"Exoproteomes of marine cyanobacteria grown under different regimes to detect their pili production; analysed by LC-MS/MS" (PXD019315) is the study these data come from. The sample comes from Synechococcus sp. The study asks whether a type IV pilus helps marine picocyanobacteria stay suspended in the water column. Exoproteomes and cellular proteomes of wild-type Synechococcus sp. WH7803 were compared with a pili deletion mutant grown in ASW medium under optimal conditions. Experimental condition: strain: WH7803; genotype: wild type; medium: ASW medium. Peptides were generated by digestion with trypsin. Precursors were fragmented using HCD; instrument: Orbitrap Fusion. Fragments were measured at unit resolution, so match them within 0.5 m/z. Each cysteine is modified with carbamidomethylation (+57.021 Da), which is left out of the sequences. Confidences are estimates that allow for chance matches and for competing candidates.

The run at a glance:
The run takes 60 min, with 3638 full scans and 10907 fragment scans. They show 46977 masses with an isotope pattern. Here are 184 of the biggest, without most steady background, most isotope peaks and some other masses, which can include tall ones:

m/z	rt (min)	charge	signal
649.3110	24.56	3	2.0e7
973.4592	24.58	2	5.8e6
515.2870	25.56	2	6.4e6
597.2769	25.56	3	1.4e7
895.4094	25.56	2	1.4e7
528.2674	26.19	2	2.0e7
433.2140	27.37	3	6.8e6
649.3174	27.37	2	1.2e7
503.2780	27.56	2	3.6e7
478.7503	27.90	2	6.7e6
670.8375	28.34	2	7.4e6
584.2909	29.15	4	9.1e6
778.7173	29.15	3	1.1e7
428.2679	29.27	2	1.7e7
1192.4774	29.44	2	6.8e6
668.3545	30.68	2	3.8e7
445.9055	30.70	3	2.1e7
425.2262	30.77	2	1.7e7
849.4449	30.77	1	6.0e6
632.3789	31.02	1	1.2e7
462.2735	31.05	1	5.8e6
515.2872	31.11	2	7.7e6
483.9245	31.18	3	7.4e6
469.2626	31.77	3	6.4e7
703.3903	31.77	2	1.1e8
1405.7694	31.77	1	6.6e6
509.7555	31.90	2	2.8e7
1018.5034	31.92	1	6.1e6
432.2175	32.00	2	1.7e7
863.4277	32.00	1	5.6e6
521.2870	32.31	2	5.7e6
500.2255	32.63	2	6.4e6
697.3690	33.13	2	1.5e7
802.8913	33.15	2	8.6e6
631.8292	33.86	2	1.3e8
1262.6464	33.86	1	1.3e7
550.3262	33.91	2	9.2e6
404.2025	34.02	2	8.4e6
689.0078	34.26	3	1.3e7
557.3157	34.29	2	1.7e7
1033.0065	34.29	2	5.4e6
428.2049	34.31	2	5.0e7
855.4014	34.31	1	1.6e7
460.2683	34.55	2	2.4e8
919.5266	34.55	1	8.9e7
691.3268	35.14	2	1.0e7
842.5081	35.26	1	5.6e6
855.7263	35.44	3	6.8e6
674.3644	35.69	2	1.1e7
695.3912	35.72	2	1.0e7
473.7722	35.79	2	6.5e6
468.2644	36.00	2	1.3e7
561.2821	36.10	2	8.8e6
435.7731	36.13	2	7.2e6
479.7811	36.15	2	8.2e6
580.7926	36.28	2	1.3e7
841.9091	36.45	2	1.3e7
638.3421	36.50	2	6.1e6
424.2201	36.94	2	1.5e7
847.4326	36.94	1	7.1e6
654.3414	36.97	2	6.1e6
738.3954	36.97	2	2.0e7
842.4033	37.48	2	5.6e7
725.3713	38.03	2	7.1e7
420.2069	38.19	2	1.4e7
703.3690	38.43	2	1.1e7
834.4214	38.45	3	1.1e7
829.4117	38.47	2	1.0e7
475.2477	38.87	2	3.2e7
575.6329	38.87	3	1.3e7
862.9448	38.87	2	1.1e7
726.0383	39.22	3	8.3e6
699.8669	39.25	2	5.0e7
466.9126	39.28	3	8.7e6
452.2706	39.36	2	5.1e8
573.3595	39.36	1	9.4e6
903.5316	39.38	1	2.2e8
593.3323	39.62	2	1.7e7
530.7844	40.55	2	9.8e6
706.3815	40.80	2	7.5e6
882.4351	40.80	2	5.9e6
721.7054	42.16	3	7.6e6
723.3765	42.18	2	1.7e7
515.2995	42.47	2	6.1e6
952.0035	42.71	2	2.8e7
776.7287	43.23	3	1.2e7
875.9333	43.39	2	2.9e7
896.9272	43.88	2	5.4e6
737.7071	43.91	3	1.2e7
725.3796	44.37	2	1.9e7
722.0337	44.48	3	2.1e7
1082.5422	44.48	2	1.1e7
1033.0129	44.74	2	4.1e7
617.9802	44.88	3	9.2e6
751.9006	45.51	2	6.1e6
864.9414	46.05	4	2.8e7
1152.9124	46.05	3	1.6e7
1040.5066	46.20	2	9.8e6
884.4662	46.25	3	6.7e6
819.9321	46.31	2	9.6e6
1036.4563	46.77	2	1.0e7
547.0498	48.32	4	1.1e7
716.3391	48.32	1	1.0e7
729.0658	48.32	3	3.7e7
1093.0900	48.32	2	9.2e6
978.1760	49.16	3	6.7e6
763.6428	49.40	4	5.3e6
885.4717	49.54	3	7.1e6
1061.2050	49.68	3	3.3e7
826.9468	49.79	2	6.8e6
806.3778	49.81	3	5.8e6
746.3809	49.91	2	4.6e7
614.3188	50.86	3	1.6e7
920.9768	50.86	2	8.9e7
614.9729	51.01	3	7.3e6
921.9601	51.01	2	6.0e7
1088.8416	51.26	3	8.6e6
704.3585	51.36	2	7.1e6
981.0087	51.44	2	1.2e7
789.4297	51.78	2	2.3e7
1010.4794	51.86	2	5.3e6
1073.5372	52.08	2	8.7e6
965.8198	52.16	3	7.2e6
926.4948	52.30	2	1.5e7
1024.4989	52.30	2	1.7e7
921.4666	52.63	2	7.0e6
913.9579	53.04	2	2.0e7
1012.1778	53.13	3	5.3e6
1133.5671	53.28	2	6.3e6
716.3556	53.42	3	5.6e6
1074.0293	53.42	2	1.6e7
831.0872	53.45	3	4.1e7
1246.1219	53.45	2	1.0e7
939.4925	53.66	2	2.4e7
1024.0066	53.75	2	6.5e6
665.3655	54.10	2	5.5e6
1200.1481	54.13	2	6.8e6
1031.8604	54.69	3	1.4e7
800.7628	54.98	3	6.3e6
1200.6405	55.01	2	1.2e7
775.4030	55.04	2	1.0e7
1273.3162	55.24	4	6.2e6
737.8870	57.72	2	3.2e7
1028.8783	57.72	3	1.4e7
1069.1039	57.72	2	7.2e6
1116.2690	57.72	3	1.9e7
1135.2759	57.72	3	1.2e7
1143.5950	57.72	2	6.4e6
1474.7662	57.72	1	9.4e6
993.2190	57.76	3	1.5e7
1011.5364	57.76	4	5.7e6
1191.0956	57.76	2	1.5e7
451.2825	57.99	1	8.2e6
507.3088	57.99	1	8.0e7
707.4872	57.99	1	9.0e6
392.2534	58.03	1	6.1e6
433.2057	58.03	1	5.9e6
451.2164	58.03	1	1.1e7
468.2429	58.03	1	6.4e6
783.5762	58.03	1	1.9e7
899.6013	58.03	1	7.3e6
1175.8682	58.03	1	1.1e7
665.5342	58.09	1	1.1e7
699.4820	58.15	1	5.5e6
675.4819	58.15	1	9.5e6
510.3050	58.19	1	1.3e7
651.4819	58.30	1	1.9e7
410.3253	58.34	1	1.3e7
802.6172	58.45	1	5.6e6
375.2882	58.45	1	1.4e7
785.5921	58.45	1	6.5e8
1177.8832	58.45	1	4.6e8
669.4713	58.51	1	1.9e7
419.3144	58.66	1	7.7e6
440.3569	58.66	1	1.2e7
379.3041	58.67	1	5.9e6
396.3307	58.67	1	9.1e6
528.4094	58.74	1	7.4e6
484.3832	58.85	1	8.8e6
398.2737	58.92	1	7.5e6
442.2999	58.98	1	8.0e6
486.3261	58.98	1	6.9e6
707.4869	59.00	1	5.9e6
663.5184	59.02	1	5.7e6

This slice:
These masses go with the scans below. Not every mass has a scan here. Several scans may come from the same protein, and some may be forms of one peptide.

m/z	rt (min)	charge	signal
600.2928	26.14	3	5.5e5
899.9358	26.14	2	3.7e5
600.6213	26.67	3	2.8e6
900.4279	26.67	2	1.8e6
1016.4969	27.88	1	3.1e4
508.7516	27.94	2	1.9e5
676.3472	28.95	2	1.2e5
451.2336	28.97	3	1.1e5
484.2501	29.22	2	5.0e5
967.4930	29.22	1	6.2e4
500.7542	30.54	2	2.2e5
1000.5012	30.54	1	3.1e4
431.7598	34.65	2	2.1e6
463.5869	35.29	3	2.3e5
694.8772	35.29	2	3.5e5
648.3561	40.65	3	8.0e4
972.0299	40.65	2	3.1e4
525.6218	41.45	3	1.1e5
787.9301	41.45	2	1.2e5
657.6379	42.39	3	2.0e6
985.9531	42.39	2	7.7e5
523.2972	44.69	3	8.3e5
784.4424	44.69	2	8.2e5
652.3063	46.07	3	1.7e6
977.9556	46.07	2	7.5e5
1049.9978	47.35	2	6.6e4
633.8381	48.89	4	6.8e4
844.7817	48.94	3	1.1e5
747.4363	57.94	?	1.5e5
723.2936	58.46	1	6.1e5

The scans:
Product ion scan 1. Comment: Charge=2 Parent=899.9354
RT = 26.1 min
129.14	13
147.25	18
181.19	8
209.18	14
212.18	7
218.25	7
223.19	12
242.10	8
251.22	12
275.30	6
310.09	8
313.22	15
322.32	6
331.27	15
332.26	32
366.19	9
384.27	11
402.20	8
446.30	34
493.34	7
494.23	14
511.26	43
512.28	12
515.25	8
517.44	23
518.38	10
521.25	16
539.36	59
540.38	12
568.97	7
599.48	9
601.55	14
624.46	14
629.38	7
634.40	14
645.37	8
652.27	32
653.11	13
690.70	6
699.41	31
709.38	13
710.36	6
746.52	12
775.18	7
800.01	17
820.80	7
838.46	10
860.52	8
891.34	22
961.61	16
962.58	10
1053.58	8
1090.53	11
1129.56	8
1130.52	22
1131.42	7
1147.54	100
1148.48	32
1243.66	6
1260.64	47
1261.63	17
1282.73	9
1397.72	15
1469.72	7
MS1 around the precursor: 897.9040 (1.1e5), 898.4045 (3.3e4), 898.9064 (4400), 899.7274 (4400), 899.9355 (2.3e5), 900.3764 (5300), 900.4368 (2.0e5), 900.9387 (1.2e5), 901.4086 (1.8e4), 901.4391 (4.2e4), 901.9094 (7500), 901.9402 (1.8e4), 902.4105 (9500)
Annotation:
147.25: y1
218.25: y2
275.30: y3
332.26: y4
446.30: y5
517.44: y6
645.37: y7
746.52: y8
860.52: y9
961.61: y10
1090.53: y11
1147.54: y12
1260.64: y13
1397.72: y14
699.41: y14^2+
331.27: b4
402.20: b5
539.36: b6
652.27: b7
709.38: b8
838.46: b9
1053.58: b11
1282.73: b13
129.14: y1-18
1129.56: y12-18
1130.52: y12-17
1243.66: y13-17
212.18: b3-18
313.22: b4-18
384.27: b5-18
521.25: b6-18
634.40: b7-18
568.97: b12-18^2+
511.26: a6
624.46: a7
518.38: y6 isotope
540.38: b6 isotope
653.11: b7 isotope
710.36: b8 isotope
962.58: y10 isotope
1131.42: y12-17 isotope
1148.48: y12 isotope
1261.63: y13 isotope
ID: ASATAHIGETNTQANGGAK (0.99)

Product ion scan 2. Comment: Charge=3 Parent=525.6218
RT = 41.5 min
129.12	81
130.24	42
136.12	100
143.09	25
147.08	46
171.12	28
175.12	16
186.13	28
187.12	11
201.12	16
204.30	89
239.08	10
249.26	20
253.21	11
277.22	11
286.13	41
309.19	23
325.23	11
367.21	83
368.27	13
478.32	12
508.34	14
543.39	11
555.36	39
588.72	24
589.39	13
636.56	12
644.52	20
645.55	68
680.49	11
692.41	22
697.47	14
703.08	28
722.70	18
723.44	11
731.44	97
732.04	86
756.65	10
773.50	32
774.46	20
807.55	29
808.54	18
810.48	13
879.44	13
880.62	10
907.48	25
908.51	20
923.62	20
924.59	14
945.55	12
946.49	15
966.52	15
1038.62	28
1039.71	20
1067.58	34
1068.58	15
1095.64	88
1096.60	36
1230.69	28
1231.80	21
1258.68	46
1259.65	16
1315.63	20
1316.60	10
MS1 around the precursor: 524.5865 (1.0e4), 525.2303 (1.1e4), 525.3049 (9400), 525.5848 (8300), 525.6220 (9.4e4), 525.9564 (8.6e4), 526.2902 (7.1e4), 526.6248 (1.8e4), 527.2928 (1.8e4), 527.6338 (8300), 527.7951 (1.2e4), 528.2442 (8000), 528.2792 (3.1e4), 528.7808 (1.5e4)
Annotation:
147.08: y1
204.30: y2
367.21: y3
697.47: y6
810.48: y7
907.48: y8
588.72: y10^2+
645.55: y11^2+
703.08: y12^2+
731.44: y13^2+
171.12: b2
286.13: b3
129.12: y1-18
186.13: y2-18
478.32: y4-18
636.56: y11-18^2+
143.09: a2
136.12: imm Y
368.27: y3 isotope
ID: LGDLLRPLNSEYGK (0.99)

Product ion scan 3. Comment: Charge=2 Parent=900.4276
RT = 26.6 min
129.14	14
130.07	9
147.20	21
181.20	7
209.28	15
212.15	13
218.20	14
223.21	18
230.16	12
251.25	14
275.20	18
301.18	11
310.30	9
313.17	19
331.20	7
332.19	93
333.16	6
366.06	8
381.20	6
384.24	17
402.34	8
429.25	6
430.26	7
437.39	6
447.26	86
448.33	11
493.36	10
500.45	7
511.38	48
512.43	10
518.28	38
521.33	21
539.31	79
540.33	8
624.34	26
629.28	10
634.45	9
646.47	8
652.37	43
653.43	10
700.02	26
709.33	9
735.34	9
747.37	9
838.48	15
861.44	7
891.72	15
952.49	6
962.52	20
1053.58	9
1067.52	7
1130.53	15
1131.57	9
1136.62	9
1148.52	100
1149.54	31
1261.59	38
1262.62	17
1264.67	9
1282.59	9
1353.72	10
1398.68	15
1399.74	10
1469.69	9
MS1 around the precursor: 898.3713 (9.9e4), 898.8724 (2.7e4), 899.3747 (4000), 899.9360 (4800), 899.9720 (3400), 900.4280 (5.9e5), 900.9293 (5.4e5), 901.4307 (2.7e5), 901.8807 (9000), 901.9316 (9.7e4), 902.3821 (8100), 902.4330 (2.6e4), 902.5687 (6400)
Compared with scan 1, this peptide measures about 0.98 Da heavier. The peaks in common include that scan's b8, b9, b11, b13, y1, y2, y3 and y4.
Annotation:
147.20: y1
218.20: y2
275.20: y3
332.19: y4
447.26: y5
518.28: y6
646.47: y7
747.37: y8
861.44: y9
962.52: y10
1148.52: y12
1261.59: y13
1398.68: y14
700.02: y14^2+
1469.69: y15
230.16: b3
331.20: b4
402.34: b5
539.31: b6
652.37: b7
709.33: b8
838.48: b9
1053.58: b11
1282.59: b13
1353.72: b14
129.14: y1-18
429.25: y5-18
430.26: y5-17
629.28: y7-17
1130.53: y12-18
212.15: b3-18
313.17: b4-18
384.24: b5-18
521.33: b6-18
634.45: b7-18
1136.62: b12-18
1264.67: b13-18
511.38: a6
624.34: a7
891.72: precursor-18^2+
448.33: y5 isotope
540.33: b6 isotope
653.43: b7 isotope
1131.57: y12-18 isotope
1149.54: y12 isotope
1262.62: y13 isotope
1399.74: y14 isotope
ID: ASATAHIGETNTQAN(deam)GGAK (0.98)

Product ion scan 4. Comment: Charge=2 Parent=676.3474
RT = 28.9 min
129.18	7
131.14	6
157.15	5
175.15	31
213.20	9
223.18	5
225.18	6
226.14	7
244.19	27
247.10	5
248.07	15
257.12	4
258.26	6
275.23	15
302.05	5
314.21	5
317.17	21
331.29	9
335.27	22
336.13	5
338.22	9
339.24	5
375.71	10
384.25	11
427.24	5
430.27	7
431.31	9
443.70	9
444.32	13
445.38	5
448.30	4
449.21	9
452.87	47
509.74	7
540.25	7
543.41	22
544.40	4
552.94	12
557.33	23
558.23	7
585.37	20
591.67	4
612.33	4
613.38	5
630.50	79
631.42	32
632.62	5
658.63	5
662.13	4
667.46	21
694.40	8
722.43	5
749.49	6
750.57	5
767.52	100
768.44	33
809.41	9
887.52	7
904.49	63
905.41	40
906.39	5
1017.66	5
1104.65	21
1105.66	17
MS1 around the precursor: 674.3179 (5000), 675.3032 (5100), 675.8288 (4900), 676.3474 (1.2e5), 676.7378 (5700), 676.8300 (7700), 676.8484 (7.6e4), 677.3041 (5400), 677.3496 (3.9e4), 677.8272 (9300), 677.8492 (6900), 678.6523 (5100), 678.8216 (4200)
Annotation:
175.15: y1
331.29: y3
444.32: y4
543.41: y5
630.50: y6
767.52: y7
384.25: y7^2+
904.49: y8
452.87: y8^2+
1017.66: y9
1104.65: y10
552.94: y10^2+
248.07: b2
335.27: b3
448.30: b4
585.37: b5
722.43: b6
809.41: b7
157.15: y1-18
257.12: y2-17
314.21: y3-17
427.24: y4-17
612.33: y6-18
613.38: y6-17
749.49: y7-18
887.52: y8-17
317.17: b3-18
430.27: b4-18
557.33: a5
694.40: a6
667.46: precursor-18^2+
445.38: y4 isotope
544.40: y5 isotope
631.42: y6 isotope
768.44: y7 isotope
905.41: y8 isotope
1105.66: y10 isotope
ID: SCSIHHSVLGVR (0.99)

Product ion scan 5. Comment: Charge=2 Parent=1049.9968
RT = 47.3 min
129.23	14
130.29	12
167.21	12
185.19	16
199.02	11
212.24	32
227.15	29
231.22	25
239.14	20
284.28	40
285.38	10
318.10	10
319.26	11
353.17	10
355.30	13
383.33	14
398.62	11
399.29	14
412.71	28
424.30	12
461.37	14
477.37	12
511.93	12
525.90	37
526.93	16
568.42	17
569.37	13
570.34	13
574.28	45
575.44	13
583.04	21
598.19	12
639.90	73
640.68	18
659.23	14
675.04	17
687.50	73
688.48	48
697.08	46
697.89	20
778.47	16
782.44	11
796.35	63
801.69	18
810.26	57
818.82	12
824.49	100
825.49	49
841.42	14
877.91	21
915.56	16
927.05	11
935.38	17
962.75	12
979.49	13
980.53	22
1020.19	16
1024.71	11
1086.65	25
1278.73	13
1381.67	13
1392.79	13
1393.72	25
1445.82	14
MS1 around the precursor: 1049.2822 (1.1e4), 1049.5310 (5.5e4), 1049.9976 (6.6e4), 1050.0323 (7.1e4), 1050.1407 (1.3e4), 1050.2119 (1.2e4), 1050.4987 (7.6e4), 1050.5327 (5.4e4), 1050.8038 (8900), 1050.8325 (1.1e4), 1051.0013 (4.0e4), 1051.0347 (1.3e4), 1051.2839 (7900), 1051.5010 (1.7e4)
Annotation: nothing assigned
ID: none found

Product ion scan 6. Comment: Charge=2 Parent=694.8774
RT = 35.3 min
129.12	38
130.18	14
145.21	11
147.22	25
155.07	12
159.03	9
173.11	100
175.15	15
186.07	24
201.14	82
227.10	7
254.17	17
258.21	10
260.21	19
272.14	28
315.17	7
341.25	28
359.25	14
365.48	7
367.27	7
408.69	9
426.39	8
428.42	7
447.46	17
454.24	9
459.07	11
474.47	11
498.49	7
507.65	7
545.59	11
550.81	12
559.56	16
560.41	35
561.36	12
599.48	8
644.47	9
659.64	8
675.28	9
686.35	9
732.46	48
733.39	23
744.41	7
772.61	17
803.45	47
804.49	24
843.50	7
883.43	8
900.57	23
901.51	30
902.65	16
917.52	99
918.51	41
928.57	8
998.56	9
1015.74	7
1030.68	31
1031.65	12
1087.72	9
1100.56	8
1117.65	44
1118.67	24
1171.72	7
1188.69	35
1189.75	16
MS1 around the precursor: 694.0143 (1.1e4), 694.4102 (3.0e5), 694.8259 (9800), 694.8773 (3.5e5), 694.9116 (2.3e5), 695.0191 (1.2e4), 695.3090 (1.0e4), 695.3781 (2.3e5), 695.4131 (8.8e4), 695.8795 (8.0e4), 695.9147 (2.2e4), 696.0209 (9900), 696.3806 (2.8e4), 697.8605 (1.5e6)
Annotation:
175.15: y1
447.46: y4
560.41: y5
675.28: y6
732.46: y7
803.45: y8
917.52: y9
1030.68: y10
1117.65: y11
559.56: y11^2+
1188.69: y12
201.14: b2
272.14: b3
359.25: b4
1171.72: y12-17
254.17: b3-18
341.25: b4-18
454.24: b5-18
173.11: a2
561.36: y5 isotope
733.39: y7 isotope
804.49: y8 isotope
918.51: y9 isotope
1031.65: y10 isotope
1118.67: y11 isotope
1189.75: y12 isotope
ID: SLASLNAGDLSGKR (0.99)

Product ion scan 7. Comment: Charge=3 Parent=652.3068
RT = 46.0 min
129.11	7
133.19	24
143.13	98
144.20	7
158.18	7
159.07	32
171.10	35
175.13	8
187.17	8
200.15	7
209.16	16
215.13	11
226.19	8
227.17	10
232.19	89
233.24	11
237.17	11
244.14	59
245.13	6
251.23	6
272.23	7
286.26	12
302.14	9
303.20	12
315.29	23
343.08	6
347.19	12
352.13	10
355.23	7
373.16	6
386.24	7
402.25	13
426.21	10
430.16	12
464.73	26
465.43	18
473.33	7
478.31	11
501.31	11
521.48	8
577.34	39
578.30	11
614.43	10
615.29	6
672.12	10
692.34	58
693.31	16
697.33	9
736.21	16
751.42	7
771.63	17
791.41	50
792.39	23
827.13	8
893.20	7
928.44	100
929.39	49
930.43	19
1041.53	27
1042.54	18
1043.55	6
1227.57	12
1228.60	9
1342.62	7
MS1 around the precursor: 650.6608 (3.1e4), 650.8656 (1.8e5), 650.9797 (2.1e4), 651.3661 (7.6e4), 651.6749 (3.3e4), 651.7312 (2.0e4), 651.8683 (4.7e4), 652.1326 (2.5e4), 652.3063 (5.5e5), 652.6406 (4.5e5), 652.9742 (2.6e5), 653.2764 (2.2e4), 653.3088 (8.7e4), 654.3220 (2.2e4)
Annotation:
175.13: y1
232.19: y2
347.19: y3
478.31: y4
577.34: y5
692.34: y6
791.41: y7
928.44: y8
464.73: y8^2+
1041.53: y9
521.48: y9^2+
1227.57: y10
614.43: y10^2+
1342.62: y11
672.12: y11^2+
736.21: y13^2+
771.63: y14^2+
893.20: y16^2+
171.10: b2
286.26: b3
158.18: y1-17
215.13: y2-17
143.13: a2
386.24: a4
159.07: imm W
578.30: y5 isotope
693.31: y6 isotope
792.39: y7 isotope
929.39: y8 isotope
1042.54: y9 isotope
1228.60: y10 isotope
ID: AVDQAGADWIHVDVMDGR (0.99)
Protein: Ribulose-phosphate 3-epimerase (rpe, A0A2P7EG41, Synechococcus lacustris)

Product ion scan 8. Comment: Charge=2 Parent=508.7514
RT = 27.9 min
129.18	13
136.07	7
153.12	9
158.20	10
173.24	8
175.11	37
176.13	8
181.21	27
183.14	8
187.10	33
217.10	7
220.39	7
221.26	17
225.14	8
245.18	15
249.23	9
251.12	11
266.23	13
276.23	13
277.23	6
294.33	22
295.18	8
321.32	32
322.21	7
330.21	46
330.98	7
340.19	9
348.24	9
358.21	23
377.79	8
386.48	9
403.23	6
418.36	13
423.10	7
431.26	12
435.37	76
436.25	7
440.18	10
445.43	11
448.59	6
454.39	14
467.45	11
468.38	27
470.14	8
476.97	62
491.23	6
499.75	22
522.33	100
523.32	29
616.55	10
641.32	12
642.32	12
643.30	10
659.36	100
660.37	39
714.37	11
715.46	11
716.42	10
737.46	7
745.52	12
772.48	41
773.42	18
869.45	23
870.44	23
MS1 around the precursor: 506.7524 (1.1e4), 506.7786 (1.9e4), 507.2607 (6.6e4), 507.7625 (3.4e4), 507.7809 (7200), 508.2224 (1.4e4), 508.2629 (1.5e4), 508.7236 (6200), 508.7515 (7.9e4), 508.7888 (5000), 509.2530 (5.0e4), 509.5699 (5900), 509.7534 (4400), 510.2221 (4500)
Annotation:
175.11: y1
435.37: y3
522.33: y4
659.36: y5
772.48: y6
869.45: y7
245.18: b2
358.21: b3
641.32: y5-18
340.19: b3-18
217.10: a2
330.21: a3
499.75: precursor-18^2+
136.07: imm Y
436.25: y3 isotope
523.32: y4 isotope
660.37: y5 isotope
773.42: y6 isotope
ID: M(ox)PLHSPYR (0.99)

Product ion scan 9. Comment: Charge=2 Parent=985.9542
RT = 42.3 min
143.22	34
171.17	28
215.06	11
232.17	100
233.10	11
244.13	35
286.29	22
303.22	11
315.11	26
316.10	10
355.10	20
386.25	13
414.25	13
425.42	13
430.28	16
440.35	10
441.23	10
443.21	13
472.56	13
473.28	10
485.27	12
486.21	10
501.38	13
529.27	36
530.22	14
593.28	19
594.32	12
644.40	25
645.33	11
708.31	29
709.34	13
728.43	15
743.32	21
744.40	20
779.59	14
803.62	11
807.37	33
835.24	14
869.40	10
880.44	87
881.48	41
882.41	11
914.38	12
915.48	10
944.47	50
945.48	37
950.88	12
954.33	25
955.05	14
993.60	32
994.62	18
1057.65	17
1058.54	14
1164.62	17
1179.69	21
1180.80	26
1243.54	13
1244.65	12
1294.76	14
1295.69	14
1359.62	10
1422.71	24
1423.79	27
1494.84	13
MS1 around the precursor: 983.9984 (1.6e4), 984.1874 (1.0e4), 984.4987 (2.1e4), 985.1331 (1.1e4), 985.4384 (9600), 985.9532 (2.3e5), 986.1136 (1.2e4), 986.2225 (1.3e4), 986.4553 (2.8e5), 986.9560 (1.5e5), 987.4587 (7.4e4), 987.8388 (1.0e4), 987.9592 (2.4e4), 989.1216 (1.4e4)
Against scan 7, this peptide measures about 16.00 Da heavier. Shared peaks include that scan's b2, b3 and y2. Shifted by that mass: that scan's y5 to 593.28, y6 to 708.31, y7 to 807.37, y8 to 944.47, y9 to 1057.65.
Annotation:
232.17: y2
593.28: y5
708.31: y6
807.37: y7
944.47: y8
1057.65: y9
529.27: y9^2+
1243.54: y10
779.59: y14^2+
171.17: b2
286.29: b3
414.25: b4
485.27: b5
728.43: b8
914.38: b9
1164.62: b11
215.06: y2-17
143.22: a2
386.25: a4
709.34: y6 isotope
945.48: y8 isotope
1058.54: y9 isotope
1244.65: y10 isotope
ID: AVDQAGADWIHVDVM(ox)DGR (0.99)
Protein: Ribulose-phosphate 3-epimerase (rpe, A0A2P7EG41, Synechococcus lacustris)

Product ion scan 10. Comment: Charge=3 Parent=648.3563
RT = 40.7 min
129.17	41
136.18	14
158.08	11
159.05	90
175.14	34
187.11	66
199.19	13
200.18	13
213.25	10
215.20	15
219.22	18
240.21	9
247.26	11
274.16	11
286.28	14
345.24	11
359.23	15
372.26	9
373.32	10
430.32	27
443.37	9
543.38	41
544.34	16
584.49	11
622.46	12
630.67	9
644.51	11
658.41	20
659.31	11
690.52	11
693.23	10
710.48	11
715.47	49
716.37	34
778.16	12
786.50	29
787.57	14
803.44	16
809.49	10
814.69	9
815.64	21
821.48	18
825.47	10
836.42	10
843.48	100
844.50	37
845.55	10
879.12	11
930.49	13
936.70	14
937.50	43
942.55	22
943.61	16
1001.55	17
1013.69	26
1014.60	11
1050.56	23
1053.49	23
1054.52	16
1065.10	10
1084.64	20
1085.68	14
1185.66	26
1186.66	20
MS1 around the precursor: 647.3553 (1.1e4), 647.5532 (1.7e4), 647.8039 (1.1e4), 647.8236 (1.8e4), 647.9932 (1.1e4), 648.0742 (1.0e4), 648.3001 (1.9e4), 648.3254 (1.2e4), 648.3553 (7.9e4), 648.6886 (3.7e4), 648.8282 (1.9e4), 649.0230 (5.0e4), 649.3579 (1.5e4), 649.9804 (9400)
Annotation:
175.14: y1
359.23: y3
430.32: y4
543.38: y5
658.41: y6
715.47: y7
786.50: y8
843.48: y9
942.55: y10
1013.69: y11
1084.64: y12
1185.66: y13
693.23: y15^2+
879.12: y19^2+
187.11: b2
286.28: b3
373.32: b4
930.49: b10
1001.55: b11
158.08: y1-17
825.47: y9-18
159.05: a2
345.24: a4
544.34: y5 isotope
659.31: y6 isotope
787.57: y8 isotope
844.50: y9 isotope
943.61: y10 isotope
1014.60: y11 isotope
1085.68: y12 isotope
1186.66: y13 isotope
ID: SVVSADAKTAAVGAGDIAALR (0.99)

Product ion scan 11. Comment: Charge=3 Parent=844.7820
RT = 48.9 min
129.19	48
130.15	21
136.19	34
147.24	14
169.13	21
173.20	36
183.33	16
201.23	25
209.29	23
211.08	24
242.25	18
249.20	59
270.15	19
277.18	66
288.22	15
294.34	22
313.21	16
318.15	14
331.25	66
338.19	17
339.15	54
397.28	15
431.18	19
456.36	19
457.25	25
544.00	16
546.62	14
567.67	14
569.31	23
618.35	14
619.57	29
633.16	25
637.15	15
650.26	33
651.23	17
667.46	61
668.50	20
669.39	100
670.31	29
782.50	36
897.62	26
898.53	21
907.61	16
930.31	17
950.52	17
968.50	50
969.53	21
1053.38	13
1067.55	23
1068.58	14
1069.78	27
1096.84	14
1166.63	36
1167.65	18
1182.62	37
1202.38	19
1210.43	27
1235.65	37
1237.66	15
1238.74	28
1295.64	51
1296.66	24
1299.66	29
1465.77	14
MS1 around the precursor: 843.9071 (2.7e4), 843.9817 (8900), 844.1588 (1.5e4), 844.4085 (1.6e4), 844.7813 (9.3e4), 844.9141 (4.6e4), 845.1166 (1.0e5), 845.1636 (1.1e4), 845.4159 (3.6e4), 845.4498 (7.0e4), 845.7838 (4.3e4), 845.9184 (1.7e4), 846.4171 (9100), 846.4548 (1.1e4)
Annotation:
147.24: y1
331.25: y3
669.39: y6
782.50: y7
897.62: y8
1069.78: y10
1237.66: y12
619.57: y12^2+
456.36: y13^3+
1465.77: y14
1210.43: y22^2+
201.23: b2
431.18: b4
968.50: b8
1067.55: b9
1295.64: b11
129.19: y1-18
313.21: y3-18
173.20: a2
288.22: a3
950.52: b8-18 or y9-18
1166.63: b10 or y21^2+
670.31: y6 isotope
969.53: b8 isotope
1068.58: b9 isotope
1296.66: b11 isotope
ID: ISDDLWTHVVEPATADLPLKPSK (0.99)

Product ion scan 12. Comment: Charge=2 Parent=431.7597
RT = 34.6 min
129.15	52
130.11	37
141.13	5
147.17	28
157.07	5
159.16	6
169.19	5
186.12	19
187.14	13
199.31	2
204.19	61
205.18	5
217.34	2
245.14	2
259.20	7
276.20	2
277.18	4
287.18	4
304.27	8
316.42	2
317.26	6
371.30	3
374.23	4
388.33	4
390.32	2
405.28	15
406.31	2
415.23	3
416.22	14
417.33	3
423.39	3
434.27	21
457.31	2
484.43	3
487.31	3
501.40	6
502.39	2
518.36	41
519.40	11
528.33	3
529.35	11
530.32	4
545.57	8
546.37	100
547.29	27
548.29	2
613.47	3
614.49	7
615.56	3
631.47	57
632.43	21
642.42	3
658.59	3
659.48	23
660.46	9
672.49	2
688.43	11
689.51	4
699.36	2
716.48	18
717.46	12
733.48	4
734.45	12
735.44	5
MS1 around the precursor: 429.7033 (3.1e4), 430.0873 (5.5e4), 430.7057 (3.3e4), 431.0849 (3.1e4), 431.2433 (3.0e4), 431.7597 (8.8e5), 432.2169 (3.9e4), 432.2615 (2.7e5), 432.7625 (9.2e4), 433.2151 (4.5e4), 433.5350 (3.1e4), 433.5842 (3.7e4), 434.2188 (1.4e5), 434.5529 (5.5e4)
Annotation:
147.17: y1
204.19: y2
317.26: y3
304.27: b2
546.37: b4
659.48: b5
716.48: b6
129.15: y1-18
186.12: y2-18
287.18: b2-17
415.23: b3-18
416.22: b3-17
528.33: b4-18
529.35: b4-17
642.42: b5-17
699.36: b6-17
276.20: a2
405.28: a3
688.43: a6
417.33: b3-17 isotope
530.32: b4-17 isotope
547.29: b4 isotope
660.46: b5 isotope
ID: FRELLGK (0.70)
Protein: Anthranilate phosphoribosyltransferase (C7K08_11625, A0A2P7EBZ6, Synechococcus lacustris), if the peptide is right

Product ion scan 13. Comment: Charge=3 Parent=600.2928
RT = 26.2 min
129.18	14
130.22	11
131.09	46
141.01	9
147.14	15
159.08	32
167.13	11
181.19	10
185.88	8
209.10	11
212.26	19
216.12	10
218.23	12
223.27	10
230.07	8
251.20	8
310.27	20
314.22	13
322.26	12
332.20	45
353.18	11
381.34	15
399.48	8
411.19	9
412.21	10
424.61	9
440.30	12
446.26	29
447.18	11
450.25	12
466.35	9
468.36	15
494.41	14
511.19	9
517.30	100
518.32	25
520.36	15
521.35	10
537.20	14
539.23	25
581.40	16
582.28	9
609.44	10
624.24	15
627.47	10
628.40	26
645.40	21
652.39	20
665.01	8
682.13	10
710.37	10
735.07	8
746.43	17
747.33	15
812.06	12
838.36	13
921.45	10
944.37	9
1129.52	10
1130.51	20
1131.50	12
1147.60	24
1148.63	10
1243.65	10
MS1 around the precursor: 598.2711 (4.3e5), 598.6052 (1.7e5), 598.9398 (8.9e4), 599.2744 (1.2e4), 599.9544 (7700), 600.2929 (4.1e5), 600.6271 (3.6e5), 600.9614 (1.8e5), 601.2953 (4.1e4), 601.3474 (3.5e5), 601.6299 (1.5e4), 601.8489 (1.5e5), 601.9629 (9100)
The same neutral mass as scan 1, at another charge and at about the same time. Recurring here: that scan's y1, y2, y4, y5, y6, y7, y8 and y12.
Annotation:
147.14: y1
218.23: y2
332.20: y4
446.26: y5
517.30: y6
645.40: y7
746.43: y8
1147.60: y12
735.07: y15^2+
159.08: b2
230.07: b3
539.23: b6
652.39: b7
838.36: b9
129.18: y1-18
314.22: y4-18
1130.51: y12-17
1243.65: y13-17
921.45: b10-18
131.09: a2
447.18: y5 isotope
518.32: y6 isotope
1131.50: y12-17 isotope
1148.63: y12 isotope
ID: ASATAHIGETNTQANGGAK (0.99)

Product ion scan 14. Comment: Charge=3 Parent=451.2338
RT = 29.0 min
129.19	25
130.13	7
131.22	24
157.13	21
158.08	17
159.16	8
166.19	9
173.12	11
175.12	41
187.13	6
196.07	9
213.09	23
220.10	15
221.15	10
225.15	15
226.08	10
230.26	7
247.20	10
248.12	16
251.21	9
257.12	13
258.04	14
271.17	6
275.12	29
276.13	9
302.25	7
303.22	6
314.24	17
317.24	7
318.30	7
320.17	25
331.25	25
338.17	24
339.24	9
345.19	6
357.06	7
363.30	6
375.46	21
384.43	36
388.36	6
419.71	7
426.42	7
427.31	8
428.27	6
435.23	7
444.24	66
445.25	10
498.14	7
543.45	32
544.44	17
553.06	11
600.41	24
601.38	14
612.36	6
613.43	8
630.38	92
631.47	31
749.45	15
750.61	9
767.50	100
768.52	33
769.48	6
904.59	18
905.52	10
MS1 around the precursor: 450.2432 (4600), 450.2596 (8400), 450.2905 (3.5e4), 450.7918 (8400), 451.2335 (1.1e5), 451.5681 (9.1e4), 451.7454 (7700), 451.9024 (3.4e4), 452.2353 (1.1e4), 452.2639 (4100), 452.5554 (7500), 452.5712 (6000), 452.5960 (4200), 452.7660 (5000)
The same neutral mass as scan 4, at another charge and at about the same time. Shared peaks include that scan's y3, y4, y5, y6, y7, y7^2+, y8 and y10^2+.
Annotation:
175.12: y1
331.25: y3
166.19: y3^2+
444.24: y4
543.45: y5
630.38: y6
767.50: y7
384.43: y7^2+
904.59: y8
302.25: y8^3+
553.06: y10^2+
248.12: b2
157.13: y1-18
314.24: y3-17
426.42: y4-18
427.31: y4-17
613.43: y6-17
749.45: y7-18
375.46: y7-18^2+
220.10: a2
445.25: y4 isotope
631.47: y6 isotope
750.61: y7-18 isotope
768.52: y7 isotope
905.52: y8 isotope
ID: SCSIHHSVLGVR (0.99)

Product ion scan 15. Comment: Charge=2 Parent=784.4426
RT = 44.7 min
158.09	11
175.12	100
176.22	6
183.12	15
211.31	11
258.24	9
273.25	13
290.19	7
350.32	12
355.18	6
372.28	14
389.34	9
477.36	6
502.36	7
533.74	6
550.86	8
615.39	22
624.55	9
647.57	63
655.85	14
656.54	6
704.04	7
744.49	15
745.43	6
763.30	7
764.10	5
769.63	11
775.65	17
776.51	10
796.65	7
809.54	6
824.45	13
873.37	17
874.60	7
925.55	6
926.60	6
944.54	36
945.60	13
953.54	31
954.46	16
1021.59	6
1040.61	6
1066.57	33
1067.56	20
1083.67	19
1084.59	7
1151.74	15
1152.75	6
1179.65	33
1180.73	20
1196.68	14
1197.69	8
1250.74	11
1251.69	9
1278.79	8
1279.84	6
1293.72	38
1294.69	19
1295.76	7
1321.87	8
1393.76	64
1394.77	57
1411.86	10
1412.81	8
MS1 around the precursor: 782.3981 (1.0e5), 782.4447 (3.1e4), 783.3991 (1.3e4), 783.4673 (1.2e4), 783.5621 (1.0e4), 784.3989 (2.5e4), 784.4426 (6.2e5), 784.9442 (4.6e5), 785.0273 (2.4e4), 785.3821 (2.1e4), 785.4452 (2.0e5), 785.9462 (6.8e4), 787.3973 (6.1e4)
Annotation:
175.12: y1
290.19: y2
389.34: y3
502.36: y4
615.39: y5
744.49: y6
873.37: y7
944.54: y8
550.86: y9^2+
655.85: y11^2+
258.24: b3
355.18: b4
624.55: b6
824.45: b8
953.54: b9
477.36: b9^2+
1066.57: b10
1179.65: b11
1278.79: b12
1393.76: b13
158.09: y1-17
372.28: y3-17
926.60: y8-18
1083.67: y9-17
1196.68: y10-17
1293.72: y11-17
925.55: a9
1250.74: a12
775.65: precursor-18^2+
745.43: y6 isotope
945.60: y8 isotope
954.46: b9 isotope
1067.56: b10 isotope
1084.59: y9-17 isotope
1180.73: b11 isotope
1197.69: y10-17 isotope
1279.84: b12 isotope
1294.69: y11-17 isotope
1394.77: b13 isotope
ID: SGLPLRAEELLVDR (0.99)

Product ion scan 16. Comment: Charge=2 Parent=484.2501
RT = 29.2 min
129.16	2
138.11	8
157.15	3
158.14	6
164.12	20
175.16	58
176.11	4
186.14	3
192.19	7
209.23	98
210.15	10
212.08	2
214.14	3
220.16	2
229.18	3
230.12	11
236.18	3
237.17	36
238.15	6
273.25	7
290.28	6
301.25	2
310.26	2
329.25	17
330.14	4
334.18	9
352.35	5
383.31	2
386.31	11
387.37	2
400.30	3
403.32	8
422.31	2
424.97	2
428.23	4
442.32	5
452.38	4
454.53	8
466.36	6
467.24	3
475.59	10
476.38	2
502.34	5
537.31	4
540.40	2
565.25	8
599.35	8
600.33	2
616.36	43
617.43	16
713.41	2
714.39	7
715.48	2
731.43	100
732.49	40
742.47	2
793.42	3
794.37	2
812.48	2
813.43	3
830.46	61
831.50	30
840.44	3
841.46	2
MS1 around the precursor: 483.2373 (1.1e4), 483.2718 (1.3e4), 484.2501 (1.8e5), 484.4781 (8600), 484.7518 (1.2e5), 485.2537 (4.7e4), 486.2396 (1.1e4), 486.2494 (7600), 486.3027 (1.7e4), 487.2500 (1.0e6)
Annotation:
175.16: y1
290.28: y2
403.32: y3
502.34: y4
616.36: y5
731.43: y6
830.46: y7
237.17: b2
466.36: b4
565.25: b5
793.42: b7
157.15: y1-18
158.14: y1-17
273.25: y2-17
386.31: y3-17
599.35: y5-17
713.41: y6-18
714.39: y6-17
812.48: y7-18
813.43: y7-17
334.18: b3-18
209.23: a2
537.31: a5
475.59: precursor-18^2+
387.37: y3-17 isotope
600.33: y5-17 isotope
617.43: y5 isotope
715.48: y6-17 isotope
732.49: y6 isotope
794.37: b7 isotope
831.50: y7 isotope
ID: HVDNVLDR (0.99)
Protein: Photosystem I P700 chlorophyll a apoprotein A1 (psaA, A0A2P7EI38, Synechococcus lacustris)

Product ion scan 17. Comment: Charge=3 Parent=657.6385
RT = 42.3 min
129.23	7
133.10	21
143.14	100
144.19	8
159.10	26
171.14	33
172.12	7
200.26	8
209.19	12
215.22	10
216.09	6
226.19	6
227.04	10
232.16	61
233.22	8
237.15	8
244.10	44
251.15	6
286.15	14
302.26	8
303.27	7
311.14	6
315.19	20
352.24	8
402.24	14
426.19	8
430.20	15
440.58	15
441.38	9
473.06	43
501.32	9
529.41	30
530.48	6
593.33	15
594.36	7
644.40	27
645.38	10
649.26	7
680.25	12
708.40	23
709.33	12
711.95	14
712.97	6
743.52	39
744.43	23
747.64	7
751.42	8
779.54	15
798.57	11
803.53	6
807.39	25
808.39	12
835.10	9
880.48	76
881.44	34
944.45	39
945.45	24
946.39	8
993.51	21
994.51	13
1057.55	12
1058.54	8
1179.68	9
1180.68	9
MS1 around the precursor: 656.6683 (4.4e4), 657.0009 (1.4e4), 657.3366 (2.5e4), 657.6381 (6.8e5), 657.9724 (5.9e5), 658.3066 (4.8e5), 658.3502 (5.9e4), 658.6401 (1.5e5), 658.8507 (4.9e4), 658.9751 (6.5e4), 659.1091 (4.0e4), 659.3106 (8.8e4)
The same neutral mass as scan 9, in a different charge state and at about the same time. Recurring here: that scan's y2, y5, y6, y7, y8, y9, y9^2+ and y14^2+.
Annotation:
232.16: y2
593.33: y5
708.40: y6
807.39: y7
944.45: y8
473.06: y8^2+
1057.55: y9
529.41: y9^2+
680.25: y11^2+
743.52: y13^2+
779.54: y14^2+
171.14: b2
286.15: b3
215.22: y2-17
143.14: a2
159.10: imm W
594.36: y5 isotope
709.33: y6 isotope
808.39: y7 isotope
945.45: y8 isotope
1058.54: y9 isotope
ID: AVDQAGADWIHVDVM(ox)DGR (0.99)
Protein: Ribulose-phosphate 3-epimerase (rpe, A0A2P7EG41, Synechococcus lacustris)

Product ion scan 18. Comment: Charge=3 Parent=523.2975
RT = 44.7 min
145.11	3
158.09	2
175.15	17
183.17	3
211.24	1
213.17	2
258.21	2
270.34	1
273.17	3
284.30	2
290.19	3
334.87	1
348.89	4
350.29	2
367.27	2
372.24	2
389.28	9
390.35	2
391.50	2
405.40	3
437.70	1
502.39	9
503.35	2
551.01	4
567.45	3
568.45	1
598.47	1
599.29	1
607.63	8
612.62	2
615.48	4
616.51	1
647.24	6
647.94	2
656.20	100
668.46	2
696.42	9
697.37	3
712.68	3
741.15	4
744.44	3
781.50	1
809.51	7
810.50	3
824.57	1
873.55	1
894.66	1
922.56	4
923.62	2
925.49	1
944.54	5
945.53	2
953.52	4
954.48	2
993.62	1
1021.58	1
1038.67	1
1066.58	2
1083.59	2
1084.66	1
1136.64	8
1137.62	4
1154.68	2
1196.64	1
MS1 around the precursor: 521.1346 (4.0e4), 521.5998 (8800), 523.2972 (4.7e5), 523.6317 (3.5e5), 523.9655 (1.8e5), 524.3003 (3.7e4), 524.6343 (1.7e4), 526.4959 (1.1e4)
Same neutral mass as scan 15, in a different charge state and at about the same time. Recurring here: that scan's y2, y3, y4, y5, y6, y8, y9^2+ and y11^2+.
Annotation:
175.15: y1
290.19: y2
389.28: y3
502.39: y4
615.48: y5
744.44: y6
944.54: y8
551.01: y9^2+
607.63: y10^2+
405.40: y10^3+
656.20: y11^2+
712.68: y12^2+
741.15: y13^2+
145.11: b2
953.52: b9
1066.58: b10
273.17: y2-17
1083.59: y9-17
390.35: y3 isotope
503.35: y4 isotope
616.51: y5 isotope
945.53: y8 isotope
954.48: b9 isotope
1084.66: y9-17 isotope
ID: SGLPLRAEELLVDR (0.99)

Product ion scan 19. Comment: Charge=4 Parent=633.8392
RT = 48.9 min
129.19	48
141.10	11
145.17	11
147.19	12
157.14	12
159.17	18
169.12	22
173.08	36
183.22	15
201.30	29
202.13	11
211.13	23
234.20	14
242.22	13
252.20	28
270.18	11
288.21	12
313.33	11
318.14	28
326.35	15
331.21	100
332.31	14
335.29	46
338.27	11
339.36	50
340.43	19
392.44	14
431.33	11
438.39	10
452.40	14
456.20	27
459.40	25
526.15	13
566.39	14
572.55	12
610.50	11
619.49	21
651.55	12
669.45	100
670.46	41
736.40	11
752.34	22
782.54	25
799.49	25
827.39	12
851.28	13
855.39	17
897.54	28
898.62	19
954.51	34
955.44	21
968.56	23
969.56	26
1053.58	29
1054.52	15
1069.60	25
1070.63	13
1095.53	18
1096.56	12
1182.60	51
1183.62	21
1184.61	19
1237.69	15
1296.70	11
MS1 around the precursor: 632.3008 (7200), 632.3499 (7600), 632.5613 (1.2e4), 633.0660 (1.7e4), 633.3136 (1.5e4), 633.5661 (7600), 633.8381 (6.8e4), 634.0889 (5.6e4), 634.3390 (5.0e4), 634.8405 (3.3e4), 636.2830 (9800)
The same neutral mass as scan 11, at another charge and at about the same time. The peaks in common include scan 11's y1, y3, y6, y7, y8, y10, y12 and y12^2+.
Annotation:
147.19: y1
234.20: y2
331.21: y3
459.40: y4
669.45: y6
335.29: y6^2+
782.54: y7
897.54: y8
968.56: y9
1069.60: y10
1237.69: y12
619.49: y12^2+
431.33: b4
129.19: y1-18
610.50: y12-18^2+
183.22: b2-18
173.08: a2
288.21: a3
159.17: imm W
670.46: y6 isotope
898.62: y8 isotope
1070.63: y10 isotope
ID: ISDDLWTHVVEPATADLPLKPSK (0.99)

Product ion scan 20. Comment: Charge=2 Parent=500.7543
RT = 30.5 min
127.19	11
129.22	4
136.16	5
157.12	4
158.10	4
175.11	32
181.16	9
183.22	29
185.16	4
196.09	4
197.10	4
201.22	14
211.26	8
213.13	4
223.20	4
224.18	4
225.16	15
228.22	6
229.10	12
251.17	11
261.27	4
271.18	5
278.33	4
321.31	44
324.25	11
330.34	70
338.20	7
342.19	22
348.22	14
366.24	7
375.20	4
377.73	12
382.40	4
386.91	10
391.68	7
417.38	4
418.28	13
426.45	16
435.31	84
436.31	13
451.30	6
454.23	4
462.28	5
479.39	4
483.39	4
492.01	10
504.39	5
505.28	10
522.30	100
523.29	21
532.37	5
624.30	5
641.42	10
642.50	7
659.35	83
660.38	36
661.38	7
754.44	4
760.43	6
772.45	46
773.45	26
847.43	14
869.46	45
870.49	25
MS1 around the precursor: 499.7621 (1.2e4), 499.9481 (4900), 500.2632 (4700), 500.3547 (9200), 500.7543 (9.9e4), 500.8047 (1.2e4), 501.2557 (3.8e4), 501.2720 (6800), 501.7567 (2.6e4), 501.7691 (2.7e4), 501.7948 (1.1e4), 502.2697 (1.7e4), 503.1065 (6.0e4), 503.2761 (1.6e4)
Against scan 8, the neutral mass is about 15.99 Da lighter. Recurring here: that scan's y1, y3, y4, y5, y6 and y7. Shifted by that mass: scan 8's b2 to 229.10, b3 to 342.19.
Annotation:
175.11: y1
338.20: y2
435.31: y3
522.30: y4
659.35: y5
330.34: y5^2+
772.45: y6
386.91: y6^2+
869.46: y7
229.10: b2
342.19: b3
479.39: b4
157.12: y1-18
418.28: y3-17
505.28: y4-17
641.42: y5-18
754.44: y6-18
377.73: y6-18^2+
426.45: y7-18^2+
324.25: b3-18
201.22: a2
451.30: a4
492.01: precursor-18^2+
136.16: imm Y
436.31: y3 isotope
523.29: y4 isotope
660.38: y5 isotope
773.45: y6 isotope
870.49: y7 isotope
ID: MPLHSPYR (0.99)

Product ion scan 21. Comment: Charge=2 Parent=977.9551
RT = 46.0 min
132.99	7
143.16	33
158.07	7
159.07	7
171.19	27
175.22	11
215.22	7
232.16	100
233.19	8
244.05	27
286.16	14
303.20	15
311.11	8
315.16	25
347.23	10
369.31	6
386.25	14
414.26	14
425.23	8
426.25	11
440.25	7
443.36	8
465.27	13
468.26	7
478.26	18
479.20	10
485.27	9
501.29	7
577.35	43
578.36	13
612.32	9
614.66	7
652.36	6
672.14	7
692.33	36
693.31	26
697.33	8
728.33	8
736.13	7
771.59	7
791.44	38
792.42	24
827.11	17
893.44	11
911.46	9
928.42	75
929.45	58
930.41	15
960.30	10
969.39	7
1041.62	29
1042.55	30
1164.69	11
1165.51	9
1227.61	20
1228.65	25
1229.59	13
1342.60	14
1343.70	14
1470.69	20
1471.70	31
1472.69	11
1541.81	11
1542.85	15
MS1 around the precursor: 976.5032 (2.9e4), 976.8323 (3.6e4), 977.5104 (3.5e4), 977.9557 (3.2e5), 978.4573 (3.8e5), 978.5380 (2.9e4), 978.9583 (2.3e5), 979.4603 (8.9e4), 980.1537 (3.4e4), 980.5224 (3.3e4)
The same neutral mass as scan 7, at another charge and at about the same time. Shared peaks include scan 7's y8, y9, y10, y10^2+, y11, y11^2+, y13^2+ and y14^2+.
Annotation:
175.22: y1
232.16: y2
347.23: y3
478.26: y4
577.35: y5
692.33: y6
791.44: y7
928.42: y8
1041.62: y9
1227.61: y10
614.66: y10^2+
1342.60: y11
672.14: y11^2+
1470.69: y13
736.13: y13^2+
1541.81: y14
771.59: y14^2+
171.19: b2
286.16: b3
414.26: b4
485.27: b5
728.33: b8
1164.69: b11
158.07: y1-17
215.22: y2-17
911.46: y8-17
468.26: b5-17
143.16: a2
386.25: a4
578.36: y5 isotope
792.42: y7 isotope
1165.51: b11 isotope
1343.70: y11 isotope
ID: AVDQAGADWIHVDVMDGR (0.99)
Protein: Ribulose-phosphate 3-epimerase (rpe, A0A2P7EG41, Synechococcus lacustris)

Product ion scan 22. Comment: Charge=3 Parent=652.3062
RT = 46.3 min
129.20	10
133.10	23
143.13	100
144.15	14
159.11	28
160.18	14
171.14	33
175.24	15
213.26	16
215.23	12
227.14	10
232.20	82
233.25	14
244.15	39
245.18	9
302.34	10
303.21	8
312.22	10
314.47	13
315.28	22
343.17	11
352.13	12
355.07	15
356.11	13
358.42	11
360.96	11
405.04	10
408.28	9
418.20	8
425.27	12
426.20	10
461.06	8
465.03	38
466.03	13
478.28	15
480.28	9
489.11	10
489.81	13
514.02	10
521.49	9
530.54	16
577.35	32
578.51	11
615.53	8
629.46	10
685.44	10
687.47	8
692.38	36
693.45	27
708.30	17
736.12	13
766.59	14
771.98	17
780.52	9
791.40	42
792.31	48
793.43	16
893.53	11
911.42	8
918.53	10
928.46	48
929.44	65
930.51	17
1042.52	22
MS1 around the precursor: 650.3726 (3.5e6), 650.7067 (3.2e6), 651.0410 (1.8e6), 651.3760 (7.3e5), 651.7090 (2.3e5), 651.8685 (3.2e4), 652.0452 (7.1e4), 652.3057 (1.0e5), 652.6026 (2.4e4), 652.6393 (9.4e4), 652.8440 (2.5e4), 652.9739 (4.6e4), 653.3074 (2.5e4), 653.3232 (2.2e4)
The same neutral mass as scan 21, in a different charge state and at about the same time. Recurring here: scan 21's y1, y2, y4, y5, y6, y7, y8 and y13^2+.
Annotation:
175.24: y1
232.20: y2
478.28: y4
577.35: y5
692.38: y6
791.40: y7
928.46: y8
465.03: y8^2+
521.49: y9^2+
736.12: y13^2+
171.14: b2
911.42: y8-17
143.13: a2
159.11: imm W
578.51: y5 isotope
ID: AVDQAGADWIHVDVMDGR (0.99)
Protein: Ribulose-phosphate 3-epimerase (rpe, A0A2P7EG41, Synechococcus lacustris)

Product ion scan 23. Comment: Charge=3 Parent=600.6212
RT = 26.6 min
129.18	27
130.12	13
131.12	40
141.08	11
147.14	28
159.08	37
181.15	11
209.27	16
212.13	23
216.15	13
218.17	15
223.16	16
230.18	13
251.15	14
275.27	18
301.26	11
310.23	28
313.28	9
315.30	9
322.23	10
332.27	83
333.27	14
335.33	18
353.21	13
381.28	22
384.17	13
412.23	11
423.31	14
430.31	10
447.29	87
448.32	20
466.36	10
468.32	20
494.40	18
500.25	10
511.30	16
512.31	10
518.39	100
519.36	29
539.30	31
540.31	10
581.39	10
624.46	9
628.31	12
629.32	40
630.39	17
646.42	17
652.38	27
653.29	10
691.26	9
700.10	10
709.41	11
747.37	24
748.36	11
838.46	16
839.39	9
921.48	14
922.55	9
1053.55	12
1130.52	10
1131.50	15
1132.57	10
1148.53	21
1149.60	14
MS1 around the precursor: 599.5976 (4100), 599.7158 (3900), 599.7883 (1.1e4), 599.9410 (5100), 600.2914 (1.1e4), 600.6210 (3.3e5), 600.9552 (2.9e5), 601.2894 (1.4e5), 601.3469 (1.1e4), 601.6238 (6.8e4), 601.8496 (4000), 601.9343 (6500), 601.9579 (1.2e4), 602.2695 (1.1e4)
The same neutral mass as scan 3, at another charge and at about the same time. Recurring here: scan 3's y3, y4, y5, y6, y7, y8, y12 and y14^2+.
Annotation:
147.14: y1
218.17: y2
275.27: y3
332.27: y4
447.29: y5
518.39: y6
646.42: y7
747.37: y8
1148.53: y12
700.10: y14^2+
159.08: b2
230.18: b3
539.30: b6
652.38: b7
709.41: b8
838.46: b9
1053.55: b11
129.18: y1-18
500.25: y6-18
628.31: y7-18
629.32: y7-17
1131.50: y12-17
141.08: b2-18
212.13: b3-18
921.48: b10-18
131.12: a2
511.30: a6
448.32: y5 isotope
519.36: y6 isotope
540.31: b6 isotope
630.39: y7-17 isotope
653.29: b7 isotope
748.36: y8 isotope
839.39: b9 isotope
922.55: b10-18 isotope
1132.57: y12-17 isotope
1149.60: y12 isotope
ID: ASATAHIGETNTQAN(deam)GGAK (0.98)

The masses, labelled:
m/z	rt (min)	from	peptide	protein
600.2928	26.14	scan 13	ASATAHIGETNTQANGGAK	-
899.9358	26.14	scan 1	ASATAHIGETNTQANGGAK	-
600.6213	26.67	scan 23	ASATAHIGETNTQAN(deam)GGAK	-
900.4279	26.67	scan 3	ASATAHIGETNTQAN(deam)GGAK	-
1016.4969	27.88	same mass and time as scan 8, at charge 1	M(ox)PLHSPYR	-
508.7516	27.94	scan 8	M(ox)PLHSPYR	-
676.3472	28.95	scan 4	SCSIHHSVLGVR	-
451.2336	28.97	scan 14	SCSIHHSVLGVR	-
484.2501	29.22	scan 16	HVDNVLDR	psaA
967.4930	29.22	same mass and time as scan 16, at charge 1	HVDNVLDR	psaA
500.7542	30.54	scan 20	MPLHSPYR	-
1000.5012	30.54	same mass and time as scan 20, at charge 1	MPLHSPYR	-
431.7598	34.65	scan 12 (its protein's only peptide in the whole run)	FRELLGK (uncertain)	Anthranilate phosphoribosyltransferase (A0A2P7EBZ6), if the peptide is right (rests on one peptide)
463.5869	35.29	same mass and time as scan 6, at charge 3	SLASLNAGDLSGKR	-
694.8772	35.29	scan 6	SLASLNAGDLSGKR	-
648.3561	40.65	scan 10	SVVSADAKTAAVGAGDIAALR	-
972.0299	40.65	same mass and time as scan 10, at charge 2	SVVSADAKTAAVGAGDIAALR	-
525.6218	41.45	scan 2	LGDLLRPLNSEYGK	-
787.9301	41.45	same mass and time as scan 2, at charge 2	LGDLLRPLNSEYGK	-
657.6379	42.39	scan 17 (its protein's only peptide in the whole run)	AVDQAGADWIHVDVM(ox)DGR	rpe (rests on one peptide)
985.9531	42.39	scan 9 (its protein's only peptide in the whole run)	AVDQAGADWIHVDVM(ox)DGR	rpe (rests on one peptide)
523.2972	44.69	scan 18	SGLPLRAEELLVDR	-
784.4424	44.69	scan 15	SGLPLRAEELLVDR	-
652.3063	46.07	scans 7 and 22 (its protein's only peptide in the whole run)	AVDQAGADWIHVDVMDGR	rpe (rests on one peptide)
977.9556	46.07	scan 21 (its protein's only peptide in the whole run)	AVDQAGADWIHVDVMDGR	rpe (rests on one peptide)
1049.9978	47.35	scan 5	not assigned	-
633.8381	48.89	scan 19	ISDDLWTHVVEPATADLPLKPSK	-
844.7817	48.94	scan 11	ISDDLWTHVVEPATADLPLKPSK	-
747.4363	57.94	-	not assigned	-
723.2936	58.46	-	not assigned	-